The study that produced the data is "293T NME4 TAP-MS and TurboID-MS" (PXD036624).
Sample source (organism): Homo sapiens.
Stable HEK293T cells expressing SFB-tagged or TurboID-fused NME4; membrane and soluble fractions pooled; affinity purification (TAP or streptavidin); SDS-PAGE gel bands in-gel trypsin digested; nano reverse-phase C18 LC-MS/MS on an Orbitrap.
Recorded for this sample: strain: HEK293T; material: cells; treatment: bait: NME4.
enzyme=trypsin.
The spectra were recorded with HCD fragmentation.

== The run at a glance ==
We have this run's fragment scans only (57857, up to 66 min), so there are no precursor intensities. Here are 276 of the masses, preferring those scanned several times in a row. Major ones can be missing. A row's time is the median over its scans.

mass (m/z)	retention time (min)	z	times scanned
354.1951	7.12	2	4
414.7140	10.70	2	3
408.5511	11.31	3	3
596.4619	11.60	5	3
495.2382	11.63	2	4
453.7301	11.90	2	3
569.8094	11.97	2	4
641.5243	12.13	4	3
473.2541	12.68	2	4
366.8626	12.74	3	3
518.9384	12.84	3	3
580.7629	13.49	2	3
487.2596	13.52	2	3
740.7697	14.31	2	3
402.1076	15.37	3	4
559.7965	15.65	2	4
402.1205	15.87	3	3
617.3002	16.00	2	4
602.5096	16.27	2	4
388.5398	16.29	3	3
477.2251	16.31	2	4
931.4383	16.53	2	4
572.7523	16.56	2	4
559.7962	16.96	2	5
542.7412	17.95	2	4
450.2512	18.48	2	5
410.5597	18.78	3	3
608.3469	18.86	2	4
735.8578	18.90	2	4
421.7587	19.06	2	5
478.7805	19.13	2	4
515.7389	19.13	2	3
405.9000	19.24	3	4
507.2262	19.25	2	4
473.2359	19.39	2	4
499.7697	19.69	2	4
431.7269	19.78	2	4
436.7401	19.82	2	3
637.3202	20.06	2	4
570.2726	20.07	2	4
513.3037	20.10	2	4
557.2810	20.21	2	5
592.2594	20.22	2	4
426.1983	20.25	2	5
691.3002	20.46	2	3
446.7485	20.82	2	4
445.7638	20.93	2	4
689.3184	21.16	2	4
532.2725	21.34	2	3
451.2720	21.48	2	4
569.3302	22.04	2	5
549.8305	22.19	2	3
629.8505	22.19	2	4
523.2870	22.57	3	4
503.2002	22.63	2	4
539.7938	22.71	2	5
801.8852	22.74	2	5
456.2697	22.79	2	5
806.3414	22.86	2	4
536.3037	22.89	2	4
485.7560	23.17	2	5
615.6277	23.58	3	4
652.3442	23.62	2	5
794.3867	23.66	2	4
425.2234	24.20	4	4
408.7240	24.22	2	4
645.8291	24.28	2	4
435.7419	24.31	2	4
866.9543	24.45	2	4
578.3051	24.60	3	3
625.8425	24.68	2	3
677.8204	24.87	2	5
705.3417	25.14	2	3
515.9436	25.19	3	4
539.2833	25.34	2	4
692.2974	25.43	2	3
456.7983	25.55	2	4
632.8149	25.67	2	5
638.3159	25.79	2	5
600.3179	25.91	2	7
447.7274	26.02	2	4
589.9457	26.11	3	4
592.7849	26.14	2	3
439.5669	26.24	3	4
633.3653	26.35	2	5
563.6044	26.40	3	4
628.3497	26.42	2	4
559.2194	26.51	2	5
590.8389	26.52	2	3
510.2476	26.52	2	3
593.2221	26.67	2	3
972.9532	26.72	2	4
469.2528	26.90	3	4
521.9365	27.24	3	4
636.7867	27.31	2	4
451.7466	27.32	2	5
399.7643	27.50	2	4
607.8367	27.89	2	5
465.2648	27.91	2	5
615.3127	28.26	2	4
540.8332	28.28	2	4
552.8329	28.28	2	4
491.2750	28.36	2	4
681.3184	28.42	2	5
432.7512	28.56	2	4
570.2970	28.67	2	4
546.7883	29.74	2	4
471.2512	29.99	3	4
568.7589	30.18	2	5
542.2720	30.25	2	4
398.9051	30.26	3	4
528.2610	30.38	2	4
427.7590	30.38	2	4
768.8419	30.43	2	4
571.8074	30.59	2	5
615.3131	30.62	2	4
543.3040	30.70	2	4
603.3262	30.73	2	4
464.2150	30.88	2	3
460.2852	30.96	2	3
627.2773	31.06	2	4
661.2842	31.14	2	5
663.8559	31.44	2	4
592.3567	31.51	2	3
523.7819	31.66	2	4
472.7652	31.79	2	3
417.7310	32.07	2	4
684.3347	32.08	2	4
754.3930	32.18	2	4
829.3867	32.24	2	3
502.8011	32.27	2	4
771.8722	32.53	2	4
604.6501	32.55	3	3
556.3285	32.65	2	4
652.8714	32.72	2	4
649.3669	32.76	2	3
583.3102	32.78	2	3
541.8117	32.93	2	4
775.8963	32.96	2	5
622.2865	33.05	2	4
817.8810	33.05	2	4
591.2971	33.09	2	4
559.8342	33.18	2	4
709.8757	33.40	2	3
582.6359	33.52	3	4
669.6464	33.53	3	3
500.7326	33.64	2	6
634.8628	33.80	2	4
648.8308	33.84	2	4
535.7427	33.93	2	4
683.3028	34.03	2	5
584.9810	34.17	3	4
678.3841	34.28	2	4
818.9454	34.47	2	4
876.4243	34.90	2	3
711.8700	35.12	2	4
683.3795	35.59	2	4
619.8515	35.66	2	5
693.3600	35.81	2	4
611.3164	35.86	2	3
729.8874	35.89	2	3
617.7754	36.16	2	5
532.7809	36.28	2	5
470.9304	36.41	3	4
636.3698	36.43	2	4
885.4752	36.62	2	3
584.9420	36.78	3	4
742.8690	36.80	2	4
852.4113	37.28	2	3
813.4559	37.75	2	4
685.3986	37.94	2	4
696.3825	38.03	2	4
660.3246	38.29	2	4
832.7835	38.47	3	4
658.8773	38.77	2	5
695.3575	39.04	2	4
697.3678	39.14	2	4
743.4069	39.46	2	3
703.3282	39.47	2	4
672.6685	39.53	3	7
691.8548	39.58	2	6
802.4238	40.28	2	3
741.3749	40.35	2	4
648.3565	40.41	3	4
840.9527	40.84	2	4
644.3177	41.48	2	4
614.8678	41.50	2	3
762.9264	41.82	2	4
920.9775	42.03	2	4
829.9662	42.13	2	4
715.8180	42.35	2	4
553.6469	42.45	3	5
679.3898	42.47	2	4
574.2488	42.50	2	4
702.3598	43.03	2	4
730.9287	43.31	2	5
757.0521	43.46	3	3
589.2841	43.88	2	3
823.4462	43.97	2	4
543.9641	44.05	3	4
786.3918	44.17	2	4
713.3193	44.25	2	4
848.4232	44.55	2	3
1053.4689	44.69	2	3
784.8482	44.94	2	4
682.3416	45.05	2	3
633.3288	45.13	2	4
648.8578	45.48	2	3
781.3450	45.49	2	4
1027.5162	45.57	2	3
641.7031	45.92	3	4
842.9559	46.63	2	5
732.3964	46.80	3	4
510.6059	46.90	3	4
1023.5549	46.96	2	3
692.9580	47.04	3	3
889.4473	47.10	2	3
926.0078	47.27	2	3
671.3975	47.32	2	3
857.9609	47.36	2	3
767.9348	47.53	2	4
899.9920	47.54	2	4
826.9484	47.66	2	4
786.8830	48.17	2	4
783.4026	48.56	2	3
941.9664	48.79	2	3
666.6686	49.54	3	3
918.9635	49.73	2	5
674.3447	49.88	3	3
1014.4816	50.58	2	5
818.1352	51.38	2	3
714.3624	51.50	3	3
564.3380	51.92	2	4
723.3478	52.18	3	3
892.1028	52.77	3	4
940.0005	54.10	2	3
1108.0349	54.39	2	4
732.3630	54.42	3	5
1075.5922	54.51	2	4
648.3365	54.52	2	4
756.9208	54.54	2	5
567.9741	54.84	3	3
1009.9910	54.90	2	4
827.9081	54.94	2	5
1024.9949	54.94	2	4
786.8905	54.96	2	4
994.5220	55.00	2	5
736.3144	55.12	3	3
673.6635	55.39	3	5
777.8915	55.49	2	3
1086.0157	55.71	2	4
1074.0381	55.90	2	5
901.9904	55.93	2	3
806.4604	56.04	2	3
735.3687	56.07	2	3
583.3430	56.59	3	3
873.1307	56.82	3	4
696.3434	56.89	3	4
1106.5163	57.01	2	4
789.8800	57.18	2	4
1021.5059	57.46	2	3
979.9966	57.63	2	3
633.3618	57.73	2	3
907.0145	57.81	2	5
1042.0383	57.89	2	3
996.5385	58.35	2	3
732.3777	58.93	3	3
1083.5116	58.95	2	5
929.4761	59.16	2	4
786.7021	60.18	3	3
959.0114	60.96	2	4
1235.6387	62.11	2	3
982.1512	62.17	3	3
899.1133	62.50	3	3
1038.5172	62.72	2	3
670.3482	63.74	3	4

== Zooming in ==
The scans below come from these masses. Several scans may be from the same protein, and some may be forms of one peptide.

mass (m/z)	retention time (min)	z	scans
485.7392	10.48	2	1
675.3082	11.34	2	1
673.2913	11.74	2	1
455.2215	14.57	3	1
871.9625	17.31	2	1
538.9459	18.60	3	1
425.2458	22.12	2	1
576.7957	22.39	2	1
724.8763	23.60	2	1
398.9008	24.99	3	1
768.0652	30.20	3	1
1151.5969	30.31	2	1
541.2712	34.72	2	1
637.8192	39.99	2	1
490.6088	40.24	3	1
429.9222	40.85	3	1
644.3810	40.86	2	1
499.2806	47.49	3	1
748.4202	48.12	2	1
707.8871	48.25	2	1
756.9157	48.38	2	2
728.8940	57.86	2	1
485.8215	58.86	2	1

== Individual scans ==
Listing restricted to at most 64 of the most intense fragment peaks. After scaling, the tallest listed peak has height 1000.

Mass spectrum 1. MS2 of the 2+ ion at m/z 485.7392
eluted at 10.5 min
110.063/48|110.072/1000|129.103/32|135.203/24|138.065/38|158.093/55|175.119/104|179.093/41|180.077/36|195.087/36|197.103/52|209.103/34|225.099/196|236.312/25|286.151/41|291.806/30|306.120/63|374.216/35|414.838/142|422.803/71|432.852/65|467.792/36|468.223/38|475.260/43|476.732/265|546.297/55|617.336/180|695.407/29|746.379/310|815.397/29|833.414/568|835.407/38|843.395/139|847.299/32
Interpretation: HSEAATAQR
Reliability: 0.99
From: Heterogeneous nuclear ribonucleoprotein D0 (HNRNPD, Q14103)
Matched peaks: 110.072 (immonium H) | 158.093 (y1-NH3) | 175.119 (y1) | 197.103 (a2) | 225.099 (b2) | 286.151 (y2-NH3) | 374.216 (y3) | 475.260 (y4) | 476.732 (prec-H2O²⁺) | 546.297 (y5) | 617.336 (y6) | 746.379 (y7) | 815.397 (y8-H2O) | 833.414 (y8)

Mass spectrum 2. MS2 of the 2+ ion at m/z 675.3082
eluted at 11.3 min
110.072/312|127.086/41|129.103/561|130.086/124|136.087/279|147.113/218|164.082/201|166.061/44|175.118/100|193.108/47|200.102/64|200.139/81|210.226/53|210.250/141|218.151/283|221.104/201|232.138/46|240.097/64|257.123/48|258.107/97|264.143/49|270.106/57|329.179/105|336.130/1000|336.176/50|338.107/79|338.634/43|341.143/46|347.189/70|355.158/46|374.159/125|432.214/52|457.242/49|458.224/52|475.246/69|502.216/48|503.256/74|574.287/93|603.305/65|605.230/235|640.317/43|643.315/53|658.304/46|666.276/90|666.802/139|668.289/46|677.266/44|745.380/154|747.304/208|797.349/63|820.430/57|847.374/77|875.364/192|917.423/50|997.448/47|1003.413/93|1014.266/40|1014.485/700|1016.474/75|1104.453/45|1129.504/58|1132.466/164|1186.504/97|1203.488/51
Interpretation: (+26)-HGDPGDAAQQEAK
Reliability: 0.90
From: Programmed cell death protein 5 (PDCD5, O14737)
Matched peaks: 110.072 (immonium H) | 129.103 (y1-H2O) | 130.086 (y1-NH3) | 136.087 (a1) | 147.113 (y1) | 164.082 (b1) | 193.108 (a2) | 200.102 (int(AQ)) | 200.139 (y2-H2O) | 218.151 (y2) | 221.104 (b2) | 240.097 (int(QE-H2O)) | 257.123 (int(QQ)) | 258.107 (int(QE)) | 270.106 (int(GDP)) | 329.179 (y3-H2O) | 336.130 (b3) | 338.634 (b7²⁺) | 341.143 (int(PGDA)) | 347.189 (y3) | 374.159 (b8²⁺) | 457.242 (y4-H2O) | 458.224 (y4-NH3) | 475.246 (y4) | 502.216 (b10²⁺) | 603.305 (y5) | 605.230 (b6) | 666.802 (prec-NH3²⁺) | 745.380 (y7) | 747.304 (b8) | 875.364 (b9) | 917.423 (y9) | 997.448 (y10-NH3) | 1003.413 (b10) | 1014.485 (y10) | 1129.504 (y11) | 1132.466 (b11) | 1203.488 (b12)

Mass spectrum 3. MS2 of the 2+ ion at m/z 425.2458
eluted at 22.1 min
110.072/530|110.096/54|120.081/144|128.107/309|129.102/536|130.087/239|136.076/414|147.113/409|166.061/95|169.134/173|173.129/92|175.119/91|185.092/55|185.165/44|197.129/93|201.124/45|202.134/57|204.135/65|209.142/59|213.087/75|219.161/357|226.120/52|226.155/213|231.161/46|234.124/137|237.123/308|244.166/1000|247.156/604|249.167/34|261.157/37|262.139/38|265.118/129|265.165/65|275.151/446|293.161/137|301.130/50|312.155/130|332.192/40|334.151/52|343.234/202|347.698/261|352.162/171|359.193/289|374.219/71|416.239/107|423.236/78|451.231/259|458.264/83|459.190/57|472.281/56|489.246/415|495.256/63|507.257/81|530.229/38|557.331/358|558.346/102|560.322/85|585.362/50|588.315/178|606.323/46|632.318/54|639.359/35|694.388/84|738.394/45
Interpretation: (ac)-HIVVDPK
Reliability: 0.85
From: Low-density lipoprotein receptor-related protein 2 (LRP2, P98164)
Matched peaks: 110.072 (immonium H) | 129.102 (y1-H2O) | 130.087 (y1-NH3) | 147.113 (y1) | 226.155 (y2-H2O) | 244.166 (y2) | 265.165 (a2) | 275.151 (b2-H2O) | 293.161 (b2) | 312.155 (int(VDP)) | 359.193 (y3) | 374.219 (b3-H2O) | 416.239 (prec-H2O²⁺) | 458.264 (y4) | 557.331 (y5) | 588.315 (b5-H2O) | 606.323 (b5)

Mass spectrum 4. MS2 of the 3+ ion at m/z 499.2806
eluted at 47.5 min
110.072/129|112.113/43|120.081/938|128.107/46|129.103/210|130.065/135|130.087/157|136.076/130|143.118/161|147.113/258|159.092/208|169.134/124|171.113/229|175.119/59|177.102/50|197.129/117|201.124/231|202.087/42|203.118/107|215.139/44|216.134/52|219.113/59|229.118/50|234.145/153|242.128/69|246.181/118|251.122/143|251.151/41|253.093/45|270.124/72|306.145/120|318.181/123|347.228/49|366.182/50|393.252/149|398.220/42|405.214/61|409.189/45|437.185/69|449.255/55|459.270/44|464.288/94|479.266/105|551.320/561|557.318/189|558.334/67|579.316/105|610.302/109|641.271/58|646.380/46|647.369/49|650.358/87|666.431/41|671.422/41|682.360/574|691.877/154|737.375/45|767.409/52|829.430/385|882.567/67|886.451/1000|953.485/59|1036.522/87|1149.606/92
Interpretation: (+26)-LGWVRPDLGELSK
Reliability: 0.50
From: NADH dehydrogenase [ubiquinone] 1 alpha subcomplex subunit 8 (NDUFA8, P51970), if the peptide is right
Matched peaks: 112.113 (a1) | 129.103 (y1-H2O) | 130.087 (y1-NH3) | 147.113 (y1) | 159.092 (immonium W) | 169.134 (a2) | 197.129 (b2) | 216.134 (y2-H2O) | 234.145 (y2) | 347.228 (y3) | 557.318 (y10²⁺) | 646.380 (y6) | 650.358 (y11²⁺) | 1149.606 (b10)

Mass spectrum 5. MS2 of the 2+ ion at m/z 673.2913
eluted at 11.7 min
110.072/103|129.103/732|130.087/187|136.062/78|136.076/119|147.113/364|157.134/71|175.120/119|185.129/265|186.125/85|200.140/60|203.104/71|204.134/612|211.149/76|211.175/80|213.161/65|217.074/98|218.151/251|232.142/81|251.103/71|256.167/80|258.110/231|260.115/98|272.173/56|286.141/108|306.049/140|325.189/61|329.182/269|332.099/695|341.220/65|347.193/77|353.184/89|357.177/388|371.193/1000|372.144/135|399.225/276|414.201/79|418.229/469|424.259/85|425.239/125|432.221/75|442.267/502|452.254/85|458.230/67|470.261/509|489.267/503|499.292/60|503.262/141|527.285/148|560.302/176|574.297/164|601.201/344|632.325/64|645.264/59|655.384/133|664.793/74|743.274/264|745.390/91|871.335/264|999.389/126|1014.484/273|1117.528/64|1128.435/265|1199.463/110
Against scan 2, the neutral mass is about 4.03 Da lighter. The peaks in common include scan 2's y1, y2, y3, y7 and y10. Shifted by that mass, divided by the ion's charge: scan 2's b3 to 332.099, b6 to 601.201, b8 to 743.274, b8²⁺ to 372.144, b9 to 871.335.
Interpretation: HGDPGDAAQQEAK with a sodium ion in place of a proton (+21.982 Da); the site is not settled
Reliability: 0.90
From: Programmed cell death protein 5 (PDCD5, O14737)
Matched peaks: 110.072 (immonium H) | 129.103 (y1-H2O) | 130.087 (y1-NH3) | 147.113 (y1) | 200.140 (y2-H2O) | 218.151 (y2) | 258.110 (int(DAA)) | 329.182 (y3-H2O) | 332.099 (b3) | 347.193 (y3) | 372.144 (b8²⁺) | 458.230 (y4-NH3) | 601.201 (b6) | 743.274 (b8) | 745.390 (y7) | 871.335 (b9) | 999.389 (b10) | 1014.484 (y10) | 1128.435 (b11) | 1199.463 (b12)

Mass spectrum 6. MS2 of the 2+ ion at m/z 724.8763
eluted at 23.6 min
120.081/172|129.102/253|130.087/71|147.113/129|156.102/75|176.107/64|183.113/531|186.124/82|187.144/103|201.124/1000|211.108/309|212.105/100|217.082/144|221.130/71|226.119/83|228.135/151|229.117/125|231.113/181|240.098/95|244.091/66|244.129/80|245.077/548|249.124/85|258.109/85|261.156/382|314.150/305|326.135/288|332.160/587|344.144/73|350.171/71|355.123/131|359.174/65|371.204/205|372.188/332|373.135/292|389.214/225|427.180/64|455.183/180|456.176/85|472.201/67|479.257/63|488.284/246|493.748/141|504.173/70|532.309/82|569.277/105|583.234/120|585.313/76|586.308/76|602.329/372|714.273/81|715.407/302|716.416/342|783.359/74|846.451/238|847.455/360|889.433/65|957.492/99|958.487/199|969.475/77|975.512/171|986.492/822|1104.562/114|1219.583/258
Interpretation: FTTIPNQDSQLGK
Reliability: 0.99
From: DEP domain-containing protein 7 (DEPDC7, Q96QD5)
Matched peaks: 120.081 (immonium F) | 129.102 (y1-H2O) | 130.087 (y1-NH3) | 147.113 (y1) | 186.124 (y2-H2O) | 221.130 (a2) | 231.113 (b2-H2O) | 249.124 (b2) | 332.160 (b3-H2O) | 350.171 (b3) | 493.748 (y9²⁺) | 532.309 (y5) | 889.433 (y8) | 986.492 (y9)
Probable co-eluting peptide: EVDEQMLNVQNK (2+), giving 229.117 (b2) | 261.156 (y2) | 344.144 (b3) | 389.214 (y3) | 488.284 (y4) | 602.329 (y5) | 715.407 (y6) | 846.451 (y7)

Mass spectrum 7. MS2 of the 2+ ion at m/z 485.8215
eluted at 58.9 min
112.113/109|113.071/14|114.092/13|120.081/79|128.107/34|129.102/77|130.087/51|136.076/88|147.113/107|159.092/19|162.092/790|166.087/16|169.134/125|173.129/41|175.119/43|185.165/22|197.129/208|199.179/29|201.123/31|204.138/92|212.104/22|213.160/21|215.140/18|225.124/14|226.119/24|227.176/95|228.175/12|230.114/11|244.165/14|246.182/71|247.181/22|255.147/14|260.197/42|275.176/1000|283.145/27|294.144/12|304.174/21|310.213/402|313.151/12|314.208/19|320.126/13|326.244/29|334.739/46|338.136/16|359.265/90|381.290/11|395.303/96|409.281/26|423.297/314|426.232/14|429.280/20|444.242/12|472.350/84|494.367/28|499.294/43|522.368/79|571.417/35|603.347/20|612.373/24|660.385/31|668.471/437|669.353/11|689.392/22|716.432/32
Interpretation: (+26)-LYPVLLVK
Reliability: 0.85
From: Large ribosomal subunit protein mL55 (MRPL55, Q7Z7F7)
Matched peaks: 112.113 (a1) | 129.102 (y1-H2O) | 130.087 (y1-NH3) | 136.076 (immonium Y) | 147.113 (y1) | 169.134 (int(PV-CO)) | 185.165 (int(VL-CO)) | 197.129 (int(PV)) | 199.179 (int(LL-CO)) | 213.160 (int(VL)) | 227.176 (int(LL)) | 246.182 (y2) | 275.176 (a2) | 310.213 (int(PVL)) | 326.244 (int(VLL)) | 334.739 (y6²⁺) | 359.265 (y3) | 423.297 (int(PVLL)) | 472.350 (y4) | 499.294 (b4) | 522.368 (int(PVLLV)) | 571.417 (y5) | 612.373 (b5) | 668.471 (y6)

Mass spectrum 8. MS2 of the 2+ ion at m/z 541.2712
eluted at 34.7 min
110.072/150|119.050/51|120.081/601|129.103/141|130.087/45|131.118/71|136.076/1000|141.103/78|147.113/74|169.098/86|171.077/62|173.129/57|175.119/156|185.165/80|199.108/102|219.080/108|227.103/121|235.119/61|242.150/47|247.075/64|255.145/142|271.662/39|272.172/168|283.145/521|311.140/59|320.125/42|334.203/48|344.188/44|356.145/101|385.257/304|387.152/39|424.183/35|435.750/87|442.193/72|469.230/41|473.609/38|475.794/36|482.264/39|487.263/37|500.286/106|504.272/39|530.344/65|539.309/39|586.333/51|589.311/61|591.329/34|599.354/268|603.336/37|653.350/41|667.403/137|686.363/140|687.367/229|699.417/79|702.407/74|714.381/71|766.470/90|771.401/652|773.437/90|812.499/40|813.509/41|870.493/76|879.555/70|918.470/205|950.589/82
Interpretation: YFGDVDIPR
Reliability: 0.99
From: DEP domain-containing protein 7 (DEPDC7, Q96QD5)
Matched peaks: 120.081 (immonium F) | 136.076 (immonium Y) | 175.119 (y1) | 255.145 (y2-NH3) | 272.172 (y2) | 283.145 (a2) | 311.140 (b2) | 320.125 (int(FGD)) | 385.257 (y3) | 387.152 (int(GDVD)) | 500.286 (y4) | 599.354 (y5) | 714.381 (y6) | 771.401 (y7) | 918.470 (y8)
Probable co-eluting peptide: LQMEAPHIIVGTPGR (3+), giving 242.150 (b2) | 487.263 (y5) | 586.333 (y6) | 699.417 (y7) | 812.499 (y8)

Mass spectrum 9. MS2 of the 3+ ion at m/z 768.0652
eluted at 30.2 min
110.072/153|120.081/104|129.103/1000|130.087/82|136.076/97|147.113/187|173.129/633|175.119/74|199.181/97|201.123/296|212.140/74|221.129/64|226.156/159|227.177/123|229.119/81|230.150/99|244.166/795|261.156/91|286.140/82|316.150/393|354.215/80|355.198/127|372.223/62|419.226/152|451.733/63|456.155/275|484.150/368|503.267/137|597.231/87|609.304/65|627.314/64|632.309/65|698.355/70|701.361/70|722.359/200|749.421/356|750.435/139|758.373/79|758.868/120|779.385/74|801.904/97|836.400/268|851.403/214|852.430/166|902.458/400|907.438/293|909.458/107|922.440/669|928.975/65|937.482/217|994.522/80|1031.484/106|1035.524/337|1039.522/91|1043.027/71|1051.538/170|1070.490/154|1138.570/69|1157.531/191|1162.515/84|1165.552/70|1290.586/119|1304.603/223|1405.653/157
Interpretation: TVDLGLTGNHGVVHPSLADSANK
Reliability: 0.99
From: Complex I assembly factor ACAD9, mitochondrial (ACAD9, Q9H845)
Matched peaks: 110.072 (immonium H) | 129.103 (y1-H2O) | 130.087 (y1-NH3) | 147.113 (y1) | 173.129 (a2) | 201.123 (b2) | 261.156 (y2) | 286.140 (int(DLG)) | 316.150 (b3) | 419.226 (y4) | 451.733 (y9²⁺) | 701.361 (y21³⁺) | 801.904 (y16²⁺) | 852.430 (y17²⁺) | 902.458 (y9) | 928.975 (y19-NH3²⁺) | 937.482 (y19²⁺) | 1039.522 (y10) | 1043.027 (y21-NH3²⁺) | 1051.538 (y21²⁺)
Probable co-eluting peptide: KTFSYAGFEMQPK (2+), giving 230.150 (b2) | 244.166 (y2) | 372.223 (y3) | 503.267 (y4) | 627.314 (b5) | 632.309 (y5) | 698.355 (b6) | 836.400 (y7) | 907.438 (y8) | 1031.484 (b9) | 1157.531 (y10) | 1290.586 (b11) | 1304.603 (y11) | 1405.653 (y12)

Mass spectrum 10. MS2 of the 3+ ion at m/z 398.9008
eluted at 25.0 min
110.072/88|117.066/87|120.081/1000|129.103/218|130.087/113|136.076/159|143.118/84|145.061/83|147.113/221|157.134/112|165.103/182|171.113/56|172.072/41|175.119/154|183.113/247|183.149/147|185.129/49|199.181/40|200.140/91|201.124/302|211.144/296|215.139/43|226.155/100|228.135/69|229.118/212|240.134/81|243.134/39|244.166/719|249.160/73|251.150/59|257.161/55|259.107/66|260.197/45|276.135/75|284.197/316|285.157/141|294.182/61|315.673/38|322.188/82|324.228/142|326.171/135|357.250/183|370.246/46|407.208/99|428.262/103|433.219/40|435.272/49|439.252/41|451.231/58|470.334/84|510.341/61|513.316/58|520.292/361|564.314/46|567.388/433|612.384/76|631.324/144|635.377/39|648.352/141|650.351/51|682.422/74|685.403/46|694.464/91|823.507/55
Interpretation: not identified
Several fragments fit a peptide of similar m/z: IDPLLPK (2+), giving 147.113 (y1) | 229.118 (b2) | 244.166 (y2) | 326.171 (b3) | 357.250 (y3) | 439.252 (b4) | 470.334 (y4) | 567.388 (y5)

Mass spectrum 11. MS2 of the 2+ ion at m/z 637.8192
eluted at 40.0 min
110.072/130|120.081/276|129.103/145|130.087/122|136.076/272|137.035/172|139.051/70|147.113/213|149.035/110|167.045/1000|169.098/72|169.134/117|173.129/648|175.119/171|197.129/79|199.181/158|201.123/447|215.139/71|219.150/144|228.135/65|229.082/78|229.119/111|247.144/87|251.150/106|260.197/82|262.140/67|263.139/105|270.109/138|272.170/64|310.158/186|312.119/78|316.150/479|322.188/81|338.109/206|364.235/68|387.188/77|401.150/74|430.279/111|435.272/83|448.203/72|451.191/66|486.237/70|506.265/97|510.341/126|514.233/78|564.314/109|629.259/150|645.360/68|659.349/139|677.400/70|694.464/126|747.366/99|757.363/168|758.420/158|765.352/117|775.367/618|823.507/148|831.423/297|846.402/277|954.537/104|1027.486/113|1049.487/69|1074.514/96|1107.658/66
Interpretation: SLDIAPGDMLDK
Reliability: 0.99
From: tRNA N6-adenosine threonylcarbamoyltransferase, mitochondrial (OSGEPL1, Q9H4B0)
Matched peaks: 129.103 (y1-H2O) | 130.087 (y1-NH3) | 147.113 (y1) | 173.129 (a2) | 201.123 (b2) | 262.140 (y2) | 270.109 (int(PGD)) | 316.150 (b3) | 401.150 (int(PGDM)) | 506.265 (y4) | 514.233 (int(PGDML)) | 629.259 (int(PGDMLD)) | 757.363 (y7-H2O) | 775.367 (y7) | 846.402 (y8) | 1074.514 (y10)

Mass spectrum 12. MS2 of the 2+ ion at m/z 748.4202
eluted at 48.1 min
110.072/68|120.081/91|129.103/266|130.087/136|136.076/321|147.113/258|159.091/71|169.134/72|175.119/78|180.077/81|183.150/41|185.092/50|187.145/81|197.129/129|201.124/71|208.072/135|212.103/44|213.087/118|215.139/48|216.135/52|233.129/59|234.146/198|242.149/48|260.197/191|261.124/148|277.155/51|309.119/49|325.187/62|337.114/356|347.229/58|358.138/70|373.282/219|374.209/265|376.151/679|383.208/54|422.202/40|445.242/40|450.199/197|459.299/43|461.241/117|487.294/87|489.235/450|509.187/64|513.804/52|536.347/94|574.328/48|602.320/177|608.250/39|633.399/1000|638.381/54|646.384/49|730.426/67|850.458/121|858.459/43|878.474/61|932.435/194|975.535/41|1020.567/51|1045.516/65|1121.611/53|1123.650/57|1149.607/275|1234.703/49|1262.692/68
Interpretation: (+26)-LGWVRPDLGELSK
Reliability: 0.85
From: NADH dehydrogenase [ubiquinone] 1 alpha subcomplex subunit 8 (NDUFA8, P51970)
Matched peaks: 129.103 (y1-H2O) | 130.087 (y1-NH3) | 147.113 (y1) | 159.091 (immonium W) | 169.134 (a2) | 197.129 (b2) | 216.135 (y2-H2O) | 234.146 (y2) | 347.229 (y3) | 383.208 (b3) | 638.381 (b5) | 646.384 (y6) | 850.458 (b7) | 858.459 (y8) | 1020.567 (b9) | 1121.611 (a10) | 1149.607 (b10) | 1234.703 (a11) | 1262.692 (b11)

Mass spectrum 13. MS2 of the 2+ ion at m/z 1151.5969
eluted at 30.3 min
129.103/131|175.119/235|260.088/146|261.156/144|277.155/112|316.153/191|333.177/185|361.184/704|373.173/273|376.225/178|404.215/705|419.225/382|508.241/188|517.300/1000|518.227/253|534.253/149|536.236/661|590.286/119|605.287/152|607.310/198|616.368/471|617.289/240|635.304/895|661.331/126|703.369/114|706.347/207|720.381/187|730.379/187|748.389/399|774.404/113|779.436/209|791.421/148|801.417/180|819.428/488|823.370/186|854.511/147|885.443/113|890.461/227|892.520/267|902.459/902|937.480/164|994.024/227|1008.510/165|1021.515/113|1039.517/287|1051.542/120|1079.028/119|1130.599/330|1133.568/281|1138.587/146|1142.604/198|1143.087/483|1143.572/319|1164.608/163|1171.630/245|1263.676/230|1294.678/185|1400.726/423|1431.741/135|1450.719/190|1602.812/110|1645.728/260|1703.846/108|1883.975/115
The same neutral mass as scan 9, at another charge and at about the same time. Recurring here: scan 9's b3, y2, y4, y9, y10, y19²⁺ and y21²⁺.
Interpretation: TVDLGLTGNHGVVHPSLADSANK
Reliability: 0.99
From: Complex I assembly factor ACAD9, mitochondrial (ACAD9, Q9H845)
Matched peaks: 129.103 (y1-H2O) | 261.156 (y2) | 316.153 (b3) | 419.225 (y4) | 534.253 (y5) | 605.287 (y6) | 885.443 (y9-NH3) | 902.459 (y9) | 937.480 (y19²⁺) | 994.024 (y20²⁺) | 1008.510 (b10) | 1021.515 (b21²⁺) | 1039.517 (y10) | 1051.542 (y21²⁺) | 1138.587 (y11) | 1142.604 (prec-H2O²⁺) | 1143.087 (prec-NH3²⁺) | 1164.608 (b12) | 1263.676 (b13) | 1294.678 (y13) | 1400.726 (b14) | 1431.741 (y14) | 1602.812 (y16) | 1703.846 (y17) | 1883.975 (b19)

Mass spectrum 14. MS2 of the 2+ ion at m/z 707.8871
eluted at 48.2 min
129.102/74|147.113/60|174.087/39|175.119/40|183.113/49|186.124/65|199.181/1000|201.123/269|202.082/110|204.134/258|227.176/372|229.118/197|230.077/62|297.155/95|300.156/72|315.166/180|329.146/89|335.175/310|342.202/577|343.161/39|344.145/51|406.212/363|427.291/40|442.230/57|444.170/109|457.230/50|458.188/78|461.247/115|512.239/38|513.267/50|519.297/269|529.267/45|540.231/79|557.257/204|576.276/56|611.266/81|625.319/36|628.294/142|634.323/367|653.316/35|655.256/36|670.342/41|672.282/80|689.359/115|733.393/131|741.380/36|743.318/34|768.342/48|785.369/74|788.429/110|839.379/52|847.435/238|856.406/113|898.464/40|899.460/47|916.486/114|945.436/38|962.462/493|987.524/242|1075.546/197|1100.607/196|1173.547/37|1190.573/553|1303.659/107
Interpretation: NSILAQVLDQSAR
Reliability: 0.99
From: Programmed cell death protein 5 (PDCD5, O14737)
Matched peaks: 174.087 (a2) | 175.119 (y1) | 202.082 (b2) | 297.155 (b3-H2O) | 315.166 (b3) | 461.247 (y4) | 576.276 (y5) | 689.359 (y6) | 788.429 (y7) | 899.460 (y8-NH3) | 916.486 (y8) | 987.524 (y9) | 1100.607 (y10)
Probable co-eluting peptide: ILDIDNVDLAMGK (2+), giving 147.113 (y1) | 204.134 (y2) | 227.176 (b2) | 335.175 (y3) | 342.202 (b3) | 406.212 (y4) | 519.297 (y5) | 634.323 (y6) | 733.393 (y7) | 847.435 (y8) | 962.462 (y9) | 1075.546 (y10) | 1190.573 (y11) | 1303.659 (y12)

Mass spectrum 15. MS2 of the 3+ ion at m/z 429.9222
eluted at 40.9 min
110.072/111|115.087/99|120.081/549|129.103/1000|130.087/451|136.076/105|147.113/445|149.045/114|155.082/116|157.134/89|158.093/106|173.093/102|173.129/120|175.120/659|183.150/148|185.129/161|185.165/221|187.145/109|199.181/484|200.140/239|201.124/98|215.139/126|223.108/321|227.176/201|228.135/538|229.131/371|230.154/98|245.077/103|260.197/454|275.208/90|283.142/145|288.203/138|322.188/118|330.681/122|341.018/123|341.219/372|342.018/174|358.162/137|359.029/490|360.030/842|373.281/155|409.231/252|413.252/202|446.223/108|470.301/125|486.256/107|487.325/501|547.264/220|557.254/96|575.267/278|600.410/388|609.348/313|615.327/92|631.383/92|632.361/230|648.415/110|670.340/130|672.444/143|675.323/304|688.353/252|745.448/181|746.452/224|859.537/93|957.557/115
Interpretation: TTKDELLNLLK
Reliability: 0.99
From: DEP domain-containing protein 7 (DEPDC7, Q96QD5)
Matched peaks: 129.103 (y1-H2O) | 130.087 (y1-NH3) | 147.113 (y1) | 187.145 (y3²⁺) | 260.197 (y2) | 341.219 (int(LLN)) | 358.162 (int(DEL)) | 373.281 (y3) | 446.223 (b4) | 470.301 (y4-NH3) | 486.256 (int(KDEL)) | 487.325 (y4) | 557.254 (b5-H2O) | 575.267 (b5) | 600.410 (y5) | 670.340 (b6-H2O) | 688.353 (b6) | 957.557 (y8)

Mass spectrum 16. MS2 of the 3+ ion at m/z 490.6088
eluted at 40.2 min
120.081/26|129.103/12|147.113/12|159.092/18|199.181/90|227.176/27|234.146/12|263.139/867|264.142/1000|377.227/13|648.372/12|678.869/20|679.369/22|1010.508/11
Interpretation: LGWVRPDLGELSK
Reliability: 0.90
From: NADH dehydrogenase [ubiquinone] 1 alpha subcomplex subunit 8 (NDUFA8, P51970)
Matched peaks: 129.103 (y1-H2O) | 147.113 (y1) | 159.092 (immonium W) | 234.146 (y2) | 678.869 (y12²⁺) | 679.369 (y12²⁺ 13C)

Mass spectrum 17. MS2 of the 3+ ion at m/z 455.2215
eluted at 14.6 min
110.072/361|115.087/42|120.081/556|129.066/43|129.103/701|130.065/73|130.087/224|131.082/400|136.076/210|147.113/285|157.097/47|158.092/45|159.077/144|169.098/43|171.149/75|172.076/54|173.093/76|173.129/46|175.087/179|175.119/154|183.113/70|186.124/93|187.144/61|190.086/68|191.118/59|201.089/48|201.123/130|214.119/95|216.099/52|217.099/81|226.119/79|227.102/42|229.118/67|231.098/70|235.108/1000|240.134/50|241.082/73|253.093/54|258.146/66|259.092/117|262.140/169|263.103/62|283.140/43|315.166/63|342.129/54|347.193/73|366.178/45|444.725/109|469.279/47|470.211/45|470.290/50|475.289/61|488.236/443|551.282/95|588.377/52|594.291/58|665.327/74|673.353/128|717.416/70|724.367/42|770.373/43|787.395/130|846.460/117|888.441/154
Interpretation: DFGGVTNGKPEDK
Reliability: 0.99
From: Complex I assembly factor ACAD9, mitochondrial (ACAD9, Q9H845)
Matched peaks: 120.081 (immonium F) | 129.103 (y1-H2O) | 130.087 (y1-NH3) | 147.113 (y1) | 157.097 (int(GV)) | 173.129 (int(VT-CO)) | 183.113 (int(VT-H2O)) | 186.124 (int(GK)) | 201.123 (int(VT)) | 214.119 (int(GGV)) | 216.099 (int(TN)) | 227.102 (int(PE)) | 235.108 (a2) | 240.134 (int(GVT-H2O)) | 258.146 (int(GVT)) | 262.140 (y2) | 263.103 (b2) | 315.166 (int(VTN)) | 342.129 (int(PED)) | 444.725 (y8²⁺) | 488.236 (y4) | 551.282 (y11²⁺) | 673.353 (y6) | 770.373 (y7-NH3) | 787.395 (y7) | 888.441 (y8)

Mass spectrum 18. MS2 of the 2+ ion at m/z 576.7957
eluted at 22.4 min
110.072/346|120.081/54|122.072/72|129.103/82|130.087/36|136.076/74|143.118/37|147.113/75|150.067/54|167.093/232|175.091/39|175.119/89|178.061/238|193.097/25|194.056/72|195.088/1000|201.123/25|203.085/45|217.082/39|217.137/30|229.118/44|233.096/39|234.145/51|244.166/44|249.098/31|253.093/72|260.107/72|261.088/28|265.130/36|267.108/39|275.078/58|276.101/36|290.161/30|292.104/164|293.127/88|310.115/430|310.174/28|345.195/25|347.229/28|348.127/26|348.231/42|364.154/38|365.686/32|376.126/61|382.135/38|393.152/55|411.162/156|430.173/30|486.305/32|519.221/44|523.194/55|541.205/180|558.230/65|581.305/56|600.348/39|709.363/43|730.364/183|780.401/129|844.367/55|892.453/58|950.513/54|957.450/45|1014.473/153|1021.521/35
Interpretation: MAGIAQGVYSR
Reliability: 0.90
From: Acyl-CoA dehydrogenase family member 11 (ACAD11, Q709F0)
Matched peaks: 136.076 (immonium Y) | 175.091 (a2) | 175.119 (y1) | 203.085 (b2) | 260.107 (b3) | 581.305 (y5) | 709.363 (y6) | 780.401 (y7) | 950.513 (y9)

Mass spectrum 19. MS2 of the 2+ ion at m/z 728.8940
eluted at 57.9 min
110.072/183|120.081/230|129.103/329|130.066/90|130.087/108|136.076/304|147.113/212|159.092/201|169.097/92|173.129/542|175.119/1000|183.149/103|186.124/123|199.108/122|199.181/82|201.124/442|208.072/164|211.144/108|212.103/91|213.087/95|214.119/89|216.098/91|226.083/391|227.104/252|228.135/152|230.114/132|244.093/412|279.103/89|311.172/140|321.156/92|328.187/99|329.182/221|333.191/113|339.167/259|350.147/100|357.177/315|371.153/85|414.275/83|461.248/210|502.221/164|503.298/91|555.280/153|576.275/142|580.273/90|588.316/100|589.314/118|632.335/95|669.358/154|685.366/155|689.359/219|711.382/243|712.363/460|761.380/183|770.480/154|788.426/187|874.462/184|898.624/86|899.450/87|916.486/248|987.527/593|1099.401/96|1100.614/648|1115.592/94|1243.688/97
Relative to scan 14, the neutral mass is about 42.01 Da heavier. Shared peaks include scan 14's y1, y4, y5, y6, y7, y8, y9 and y10. Shifted by that mass: that scan's b2 to 244.093, b3 to 357.177.
Interpretation: (ac)-NSILAQVLDQSAR
Reliability: 0.85
From: Programmed cell death protein 5 (PDCD5, O14737)
Matched peaks: 173.129 (int(SI-CO)) | 175.119 (y1) | 201.124 (int(SI)) | 216.098 (a2) | 226.083 (b2-H2O) | 228.135 (int(QV)) | 244.093 (b2) | 328.187 (int(VLD)) | 329.182 (a3) | 333.191 (y3) | 339.167 (b3-H2O) | 357.177 (b3) | 461.248 (y4) | 576.275 (y5) | 669.358 (b6) | 689.359 (y6) | 788.426 (y7) | 916.486 (y8) | 987.527 (y9) | 1100.614 (y10)

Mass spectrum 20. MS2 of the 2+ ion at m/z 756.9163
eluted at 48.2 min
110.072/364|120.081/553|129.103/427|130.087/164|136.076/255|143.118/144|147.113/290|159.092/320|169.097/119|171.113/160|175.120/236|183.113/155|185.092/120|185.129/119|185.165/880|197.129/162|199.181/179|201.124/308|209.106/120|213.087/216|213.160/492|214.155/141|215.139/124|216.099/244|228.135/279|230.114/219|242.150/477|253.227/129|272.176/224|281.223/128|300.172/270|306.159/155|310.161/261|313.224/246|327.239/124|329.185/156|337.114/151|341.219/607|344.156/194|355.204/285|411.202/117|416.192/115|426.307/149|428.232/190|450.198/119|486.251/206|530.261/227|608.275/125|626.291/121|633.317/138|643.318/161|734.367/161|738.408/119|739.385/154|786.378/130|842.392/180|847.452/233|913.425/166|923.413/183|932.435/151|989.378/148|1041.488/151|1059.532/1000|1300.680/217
Interpretation: VIAGLPDLTFMHAK
Reliability: 0.99
From: Aftiphilin (AFTPH, Q6ULP2)
Matched peaks: 110.072 (immonium H) | 120.081 (immonium F) | 129.103 (y1-H2O) | 130.087 (y1-NH3) | 143.118 (int(GL-CO)) | 147.113 (y1) | 171.113 (int(GL)) | 185.092 (int(PD-CO)) | 185.129 (int(IA)) | 185.165 (a2) | 197.129 (int(LT-H2O)) | 201.124 (y2-NH3) | 209.106 (int(HA)) | 213.087 (int(PD)) | 213.160 (b2) | 215.139 (int(LT)) | 242.150 (int(IAG)) | 313.224 (a4) | 341.219 (b4) | 486.251 (y4) | 633.317 (y5) | 734.367 (y6) | 847.452 (y7) | 1059.532 (y9) | 1300.680 (y12)

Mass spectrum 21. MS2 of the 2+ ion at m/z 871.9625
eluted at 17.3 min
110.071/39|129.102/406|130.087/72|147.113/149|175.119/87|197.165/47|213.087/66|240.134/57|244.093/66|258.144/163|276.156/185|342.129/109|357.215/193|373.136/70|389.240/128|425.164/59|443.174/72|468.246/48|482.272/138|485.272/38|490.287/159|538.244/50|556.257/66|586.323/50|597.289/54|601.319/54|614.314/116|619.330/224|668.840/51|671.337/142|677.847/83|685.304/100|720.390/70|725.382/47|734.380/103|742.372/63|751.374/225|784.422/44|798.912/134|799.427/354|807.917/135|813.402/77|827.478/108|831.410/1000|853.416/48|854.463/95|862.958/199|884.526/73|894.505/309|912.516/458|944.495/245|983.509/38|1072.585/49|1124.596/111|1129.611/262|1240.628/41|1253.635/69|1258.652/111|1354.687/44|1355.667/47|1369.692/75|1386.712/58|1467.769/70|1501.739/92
Interpretation: KIDQEGKIPDETLEK
Reliability: 0.99
From: Complex I assembly factor ACAD9, mitochondrial (ACAD9, Q9H845)
Matched peaks: 129.102 (y1-H2O) | 130.087 (y1-NH3) | 147.113 (y1) | 213.087 (int(PD)) | 244.093 (int(DQ)) | 258.144 (y2-H2O) | 276.156 (y2) | 342.129 (int(PDE)) | 357.215 (b3) | 373.136 (int(DQE)) | 389.240 (y3) | 443.174 (int(PDET)) | 468.246 (b4-NH3) | 485.272 (b4) | 490.287 (y4) | 586.323 (a5) | 597.289 (b5-NH3) | 601.319 (y5-H2O) | 614.314 (b5) | 619.330 (y5) | 668.840 (b12-H2O²⁺) | 671.337 (b6) | 677.847 (b12²⁺) | 685.304 (int(PDETLE)) | 725.382 (b13-H2O²⁺) | 742.372 (y13-H2O²⁺) | 751.374 (y13²⁺) | 798.912 (b14²⁺) | 799.427 (b7) | 807.917 (y14²⁺) | 813.402 (y7-H2O) | 831.410 (y7) | 862.958 (prec-H2O²⁺) | 884.526 (a8) | 894.505 (b8-H2O) | 912.516 (b8) | 944.495 (y8) | 1072.585 (y9) | 1124.596 (b10) | 1129.611 (y10) | 1253.635 (b11) | 1258.652 (y11) | 1354.687 (b12) | 1369.692 (y12-NH3) | 1386.712 (y12) | 1467.769 (b13) | 1501.739 (y13)

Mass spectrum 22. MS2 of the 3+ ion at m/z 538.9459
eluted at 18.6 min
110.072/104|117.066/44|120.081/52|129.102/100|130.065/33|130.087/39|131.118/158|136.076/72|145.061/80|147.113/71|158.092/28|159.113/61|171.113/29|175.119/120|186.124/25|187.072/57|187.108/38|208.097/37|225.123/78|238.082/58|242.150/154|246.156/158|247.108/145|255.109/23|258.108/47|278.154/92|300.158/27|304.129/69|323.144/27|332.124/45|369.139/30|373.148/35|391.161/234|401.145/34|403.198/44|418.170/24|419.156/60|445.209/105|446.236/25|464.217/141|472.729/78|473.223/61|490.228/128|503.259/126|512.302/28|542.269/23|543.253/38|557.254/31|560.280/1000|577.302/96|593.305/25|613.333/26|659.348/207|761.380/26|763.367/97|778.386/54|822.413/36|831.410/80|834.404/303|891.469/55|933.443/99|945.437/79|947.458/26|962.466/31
Interpretation: IDQEGKIPDETLEK
Reliability: 0.55
From: Complex I assembly factor ACAD9, mitochondrial (ACAD9, Q9H845), if the peptide is right
Matched peaks: 129.102 (y1-H2O) | 130.087 (y1-NH3) | 147.113 (y1) | 831.410 (y7)

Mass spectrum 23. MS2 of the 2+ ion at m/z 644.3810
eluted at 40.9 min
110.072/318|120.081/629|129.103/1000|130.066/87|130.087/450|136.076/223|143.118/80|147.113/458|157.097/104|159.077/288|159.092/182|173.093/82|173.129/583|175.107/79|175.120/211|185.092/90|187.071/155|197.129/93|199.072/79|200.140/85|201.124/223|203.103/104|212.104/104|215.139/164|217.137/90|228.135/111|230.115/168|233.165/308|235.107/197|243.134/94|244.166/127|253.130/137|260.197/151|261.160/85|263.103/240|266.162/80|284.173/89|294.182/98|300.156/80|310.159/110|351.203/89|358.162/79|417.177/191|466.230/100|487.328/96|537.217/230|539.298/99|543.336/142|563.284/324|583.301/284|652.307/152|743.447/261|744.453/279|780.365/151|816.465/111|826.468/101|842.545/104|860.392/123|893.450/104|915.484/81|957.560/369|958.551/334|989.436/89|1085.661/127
The same neutral mass as scan 15, at another charge and at about the same time. Recurring here: that scan's y1, y2, y4 and y8.
Interpretation: TTKDELLNLLK
Reliability: 0.99
From: DEP domain-containing protein 7 (DEPDC7, Q96QD5)
Matched peaks: 129.103 (y1-H2O) | 130.087 (y1-NH3) | 147.113 (y1) | 175.107 (a2) | 185.092 (b2-H2O) | 203.103 (b2) | 260.197 (y2) | 487.328 (y4) | 543.336 (y9²⁺) | 842.545 (y7) | 915.484 (b8) | 957.560 (y8) | 1085.661 (y9)

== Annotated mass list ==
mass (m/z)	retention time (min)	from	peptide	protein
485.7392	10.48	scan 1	HSEAATAQR	HNRNPD
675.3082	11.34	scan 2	(+26)-HGDPGDAAQQEAK	PDCD5
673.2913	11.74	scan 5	HGDPGDAAQQEAK and a sodium ion in place of a proton (+21.982 Da), position not fixed by the fragments	PDCD5
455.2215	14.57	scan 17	DFGGVTNGKPEDK	ACAD9
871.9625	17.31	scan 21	KIDQEGKIPDETLEK	ACAD9
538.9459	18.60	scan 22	IDQEGKIPDETLEK (uncertain)	ACAD9, if the peptide is right
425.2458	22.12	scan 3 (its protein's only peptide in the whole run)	(ac)-HIVVDPK	LRP2 (rests on one peptide)
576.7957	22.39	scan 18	MAGIAQGVYSR	ACAD11
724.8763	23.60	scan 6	FTTIPNQDSQLGK	DEPDC7
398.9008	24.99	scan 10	no label	-
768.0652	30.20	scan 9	TVDLGLTGNHGVVHPSLADSANK	ACAD9
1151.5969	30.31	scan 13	TVDLGLTGNHGVVHPSLADSANK	ACAD9
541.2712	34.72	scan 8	YFGDVDIPR	DEPDC7
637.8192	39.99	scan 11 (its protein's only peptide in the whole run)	SLDIAPGDMLDK	OSGEPL1 (rests on one peptide)
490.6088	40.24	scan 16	LGWVRPDLGELSK	NDUFA8
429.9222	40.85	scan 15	TTKDELLNLLK	DEPDC7
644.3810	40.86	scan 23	TTKDELLNLLK	DEPDC7
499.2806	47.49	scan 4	(+26)-LGWVRPDLGELSK (uncertain)	NDUFA8, if the peptide is right
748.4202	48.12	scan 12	(+26)-LGWVRPDLGELSK	NDUFA8
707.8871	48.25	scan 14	NSILAQVLDQSAR	PDCD5
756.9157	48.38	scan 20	VIAGLPDLTFMHAK	AFTPH
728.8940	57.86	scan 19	(ac)-NSILAQVLDQSAR	PDCD5
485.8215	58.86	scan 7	(+26)-LYPVLLVK	MRPL55

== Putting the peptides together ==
- Scans 2, 5, 14 and 19: 2 peptides of Programmed cell death protein 5 (PDCD5, O14737). These scans cover residues 21-33 and 41-53 of its 125 residues.
- Scans 6, 8, 15 and 23: 3 peptides of DEP domain-containing protein 7 (DEPDC7, Q96QD5). These scans cover residues 84-92, 134-146 and 467-477 of its 511 residues.
- Scans 9, 13, 17 and 21: 3 peptides of Complex I assembly factor ACAD9, mitochondrial (ACAD9, Q9H845). These scans cover residues 86-100, 250-262 and 478-500 of its 621 residues. Scan 22 may belong here too.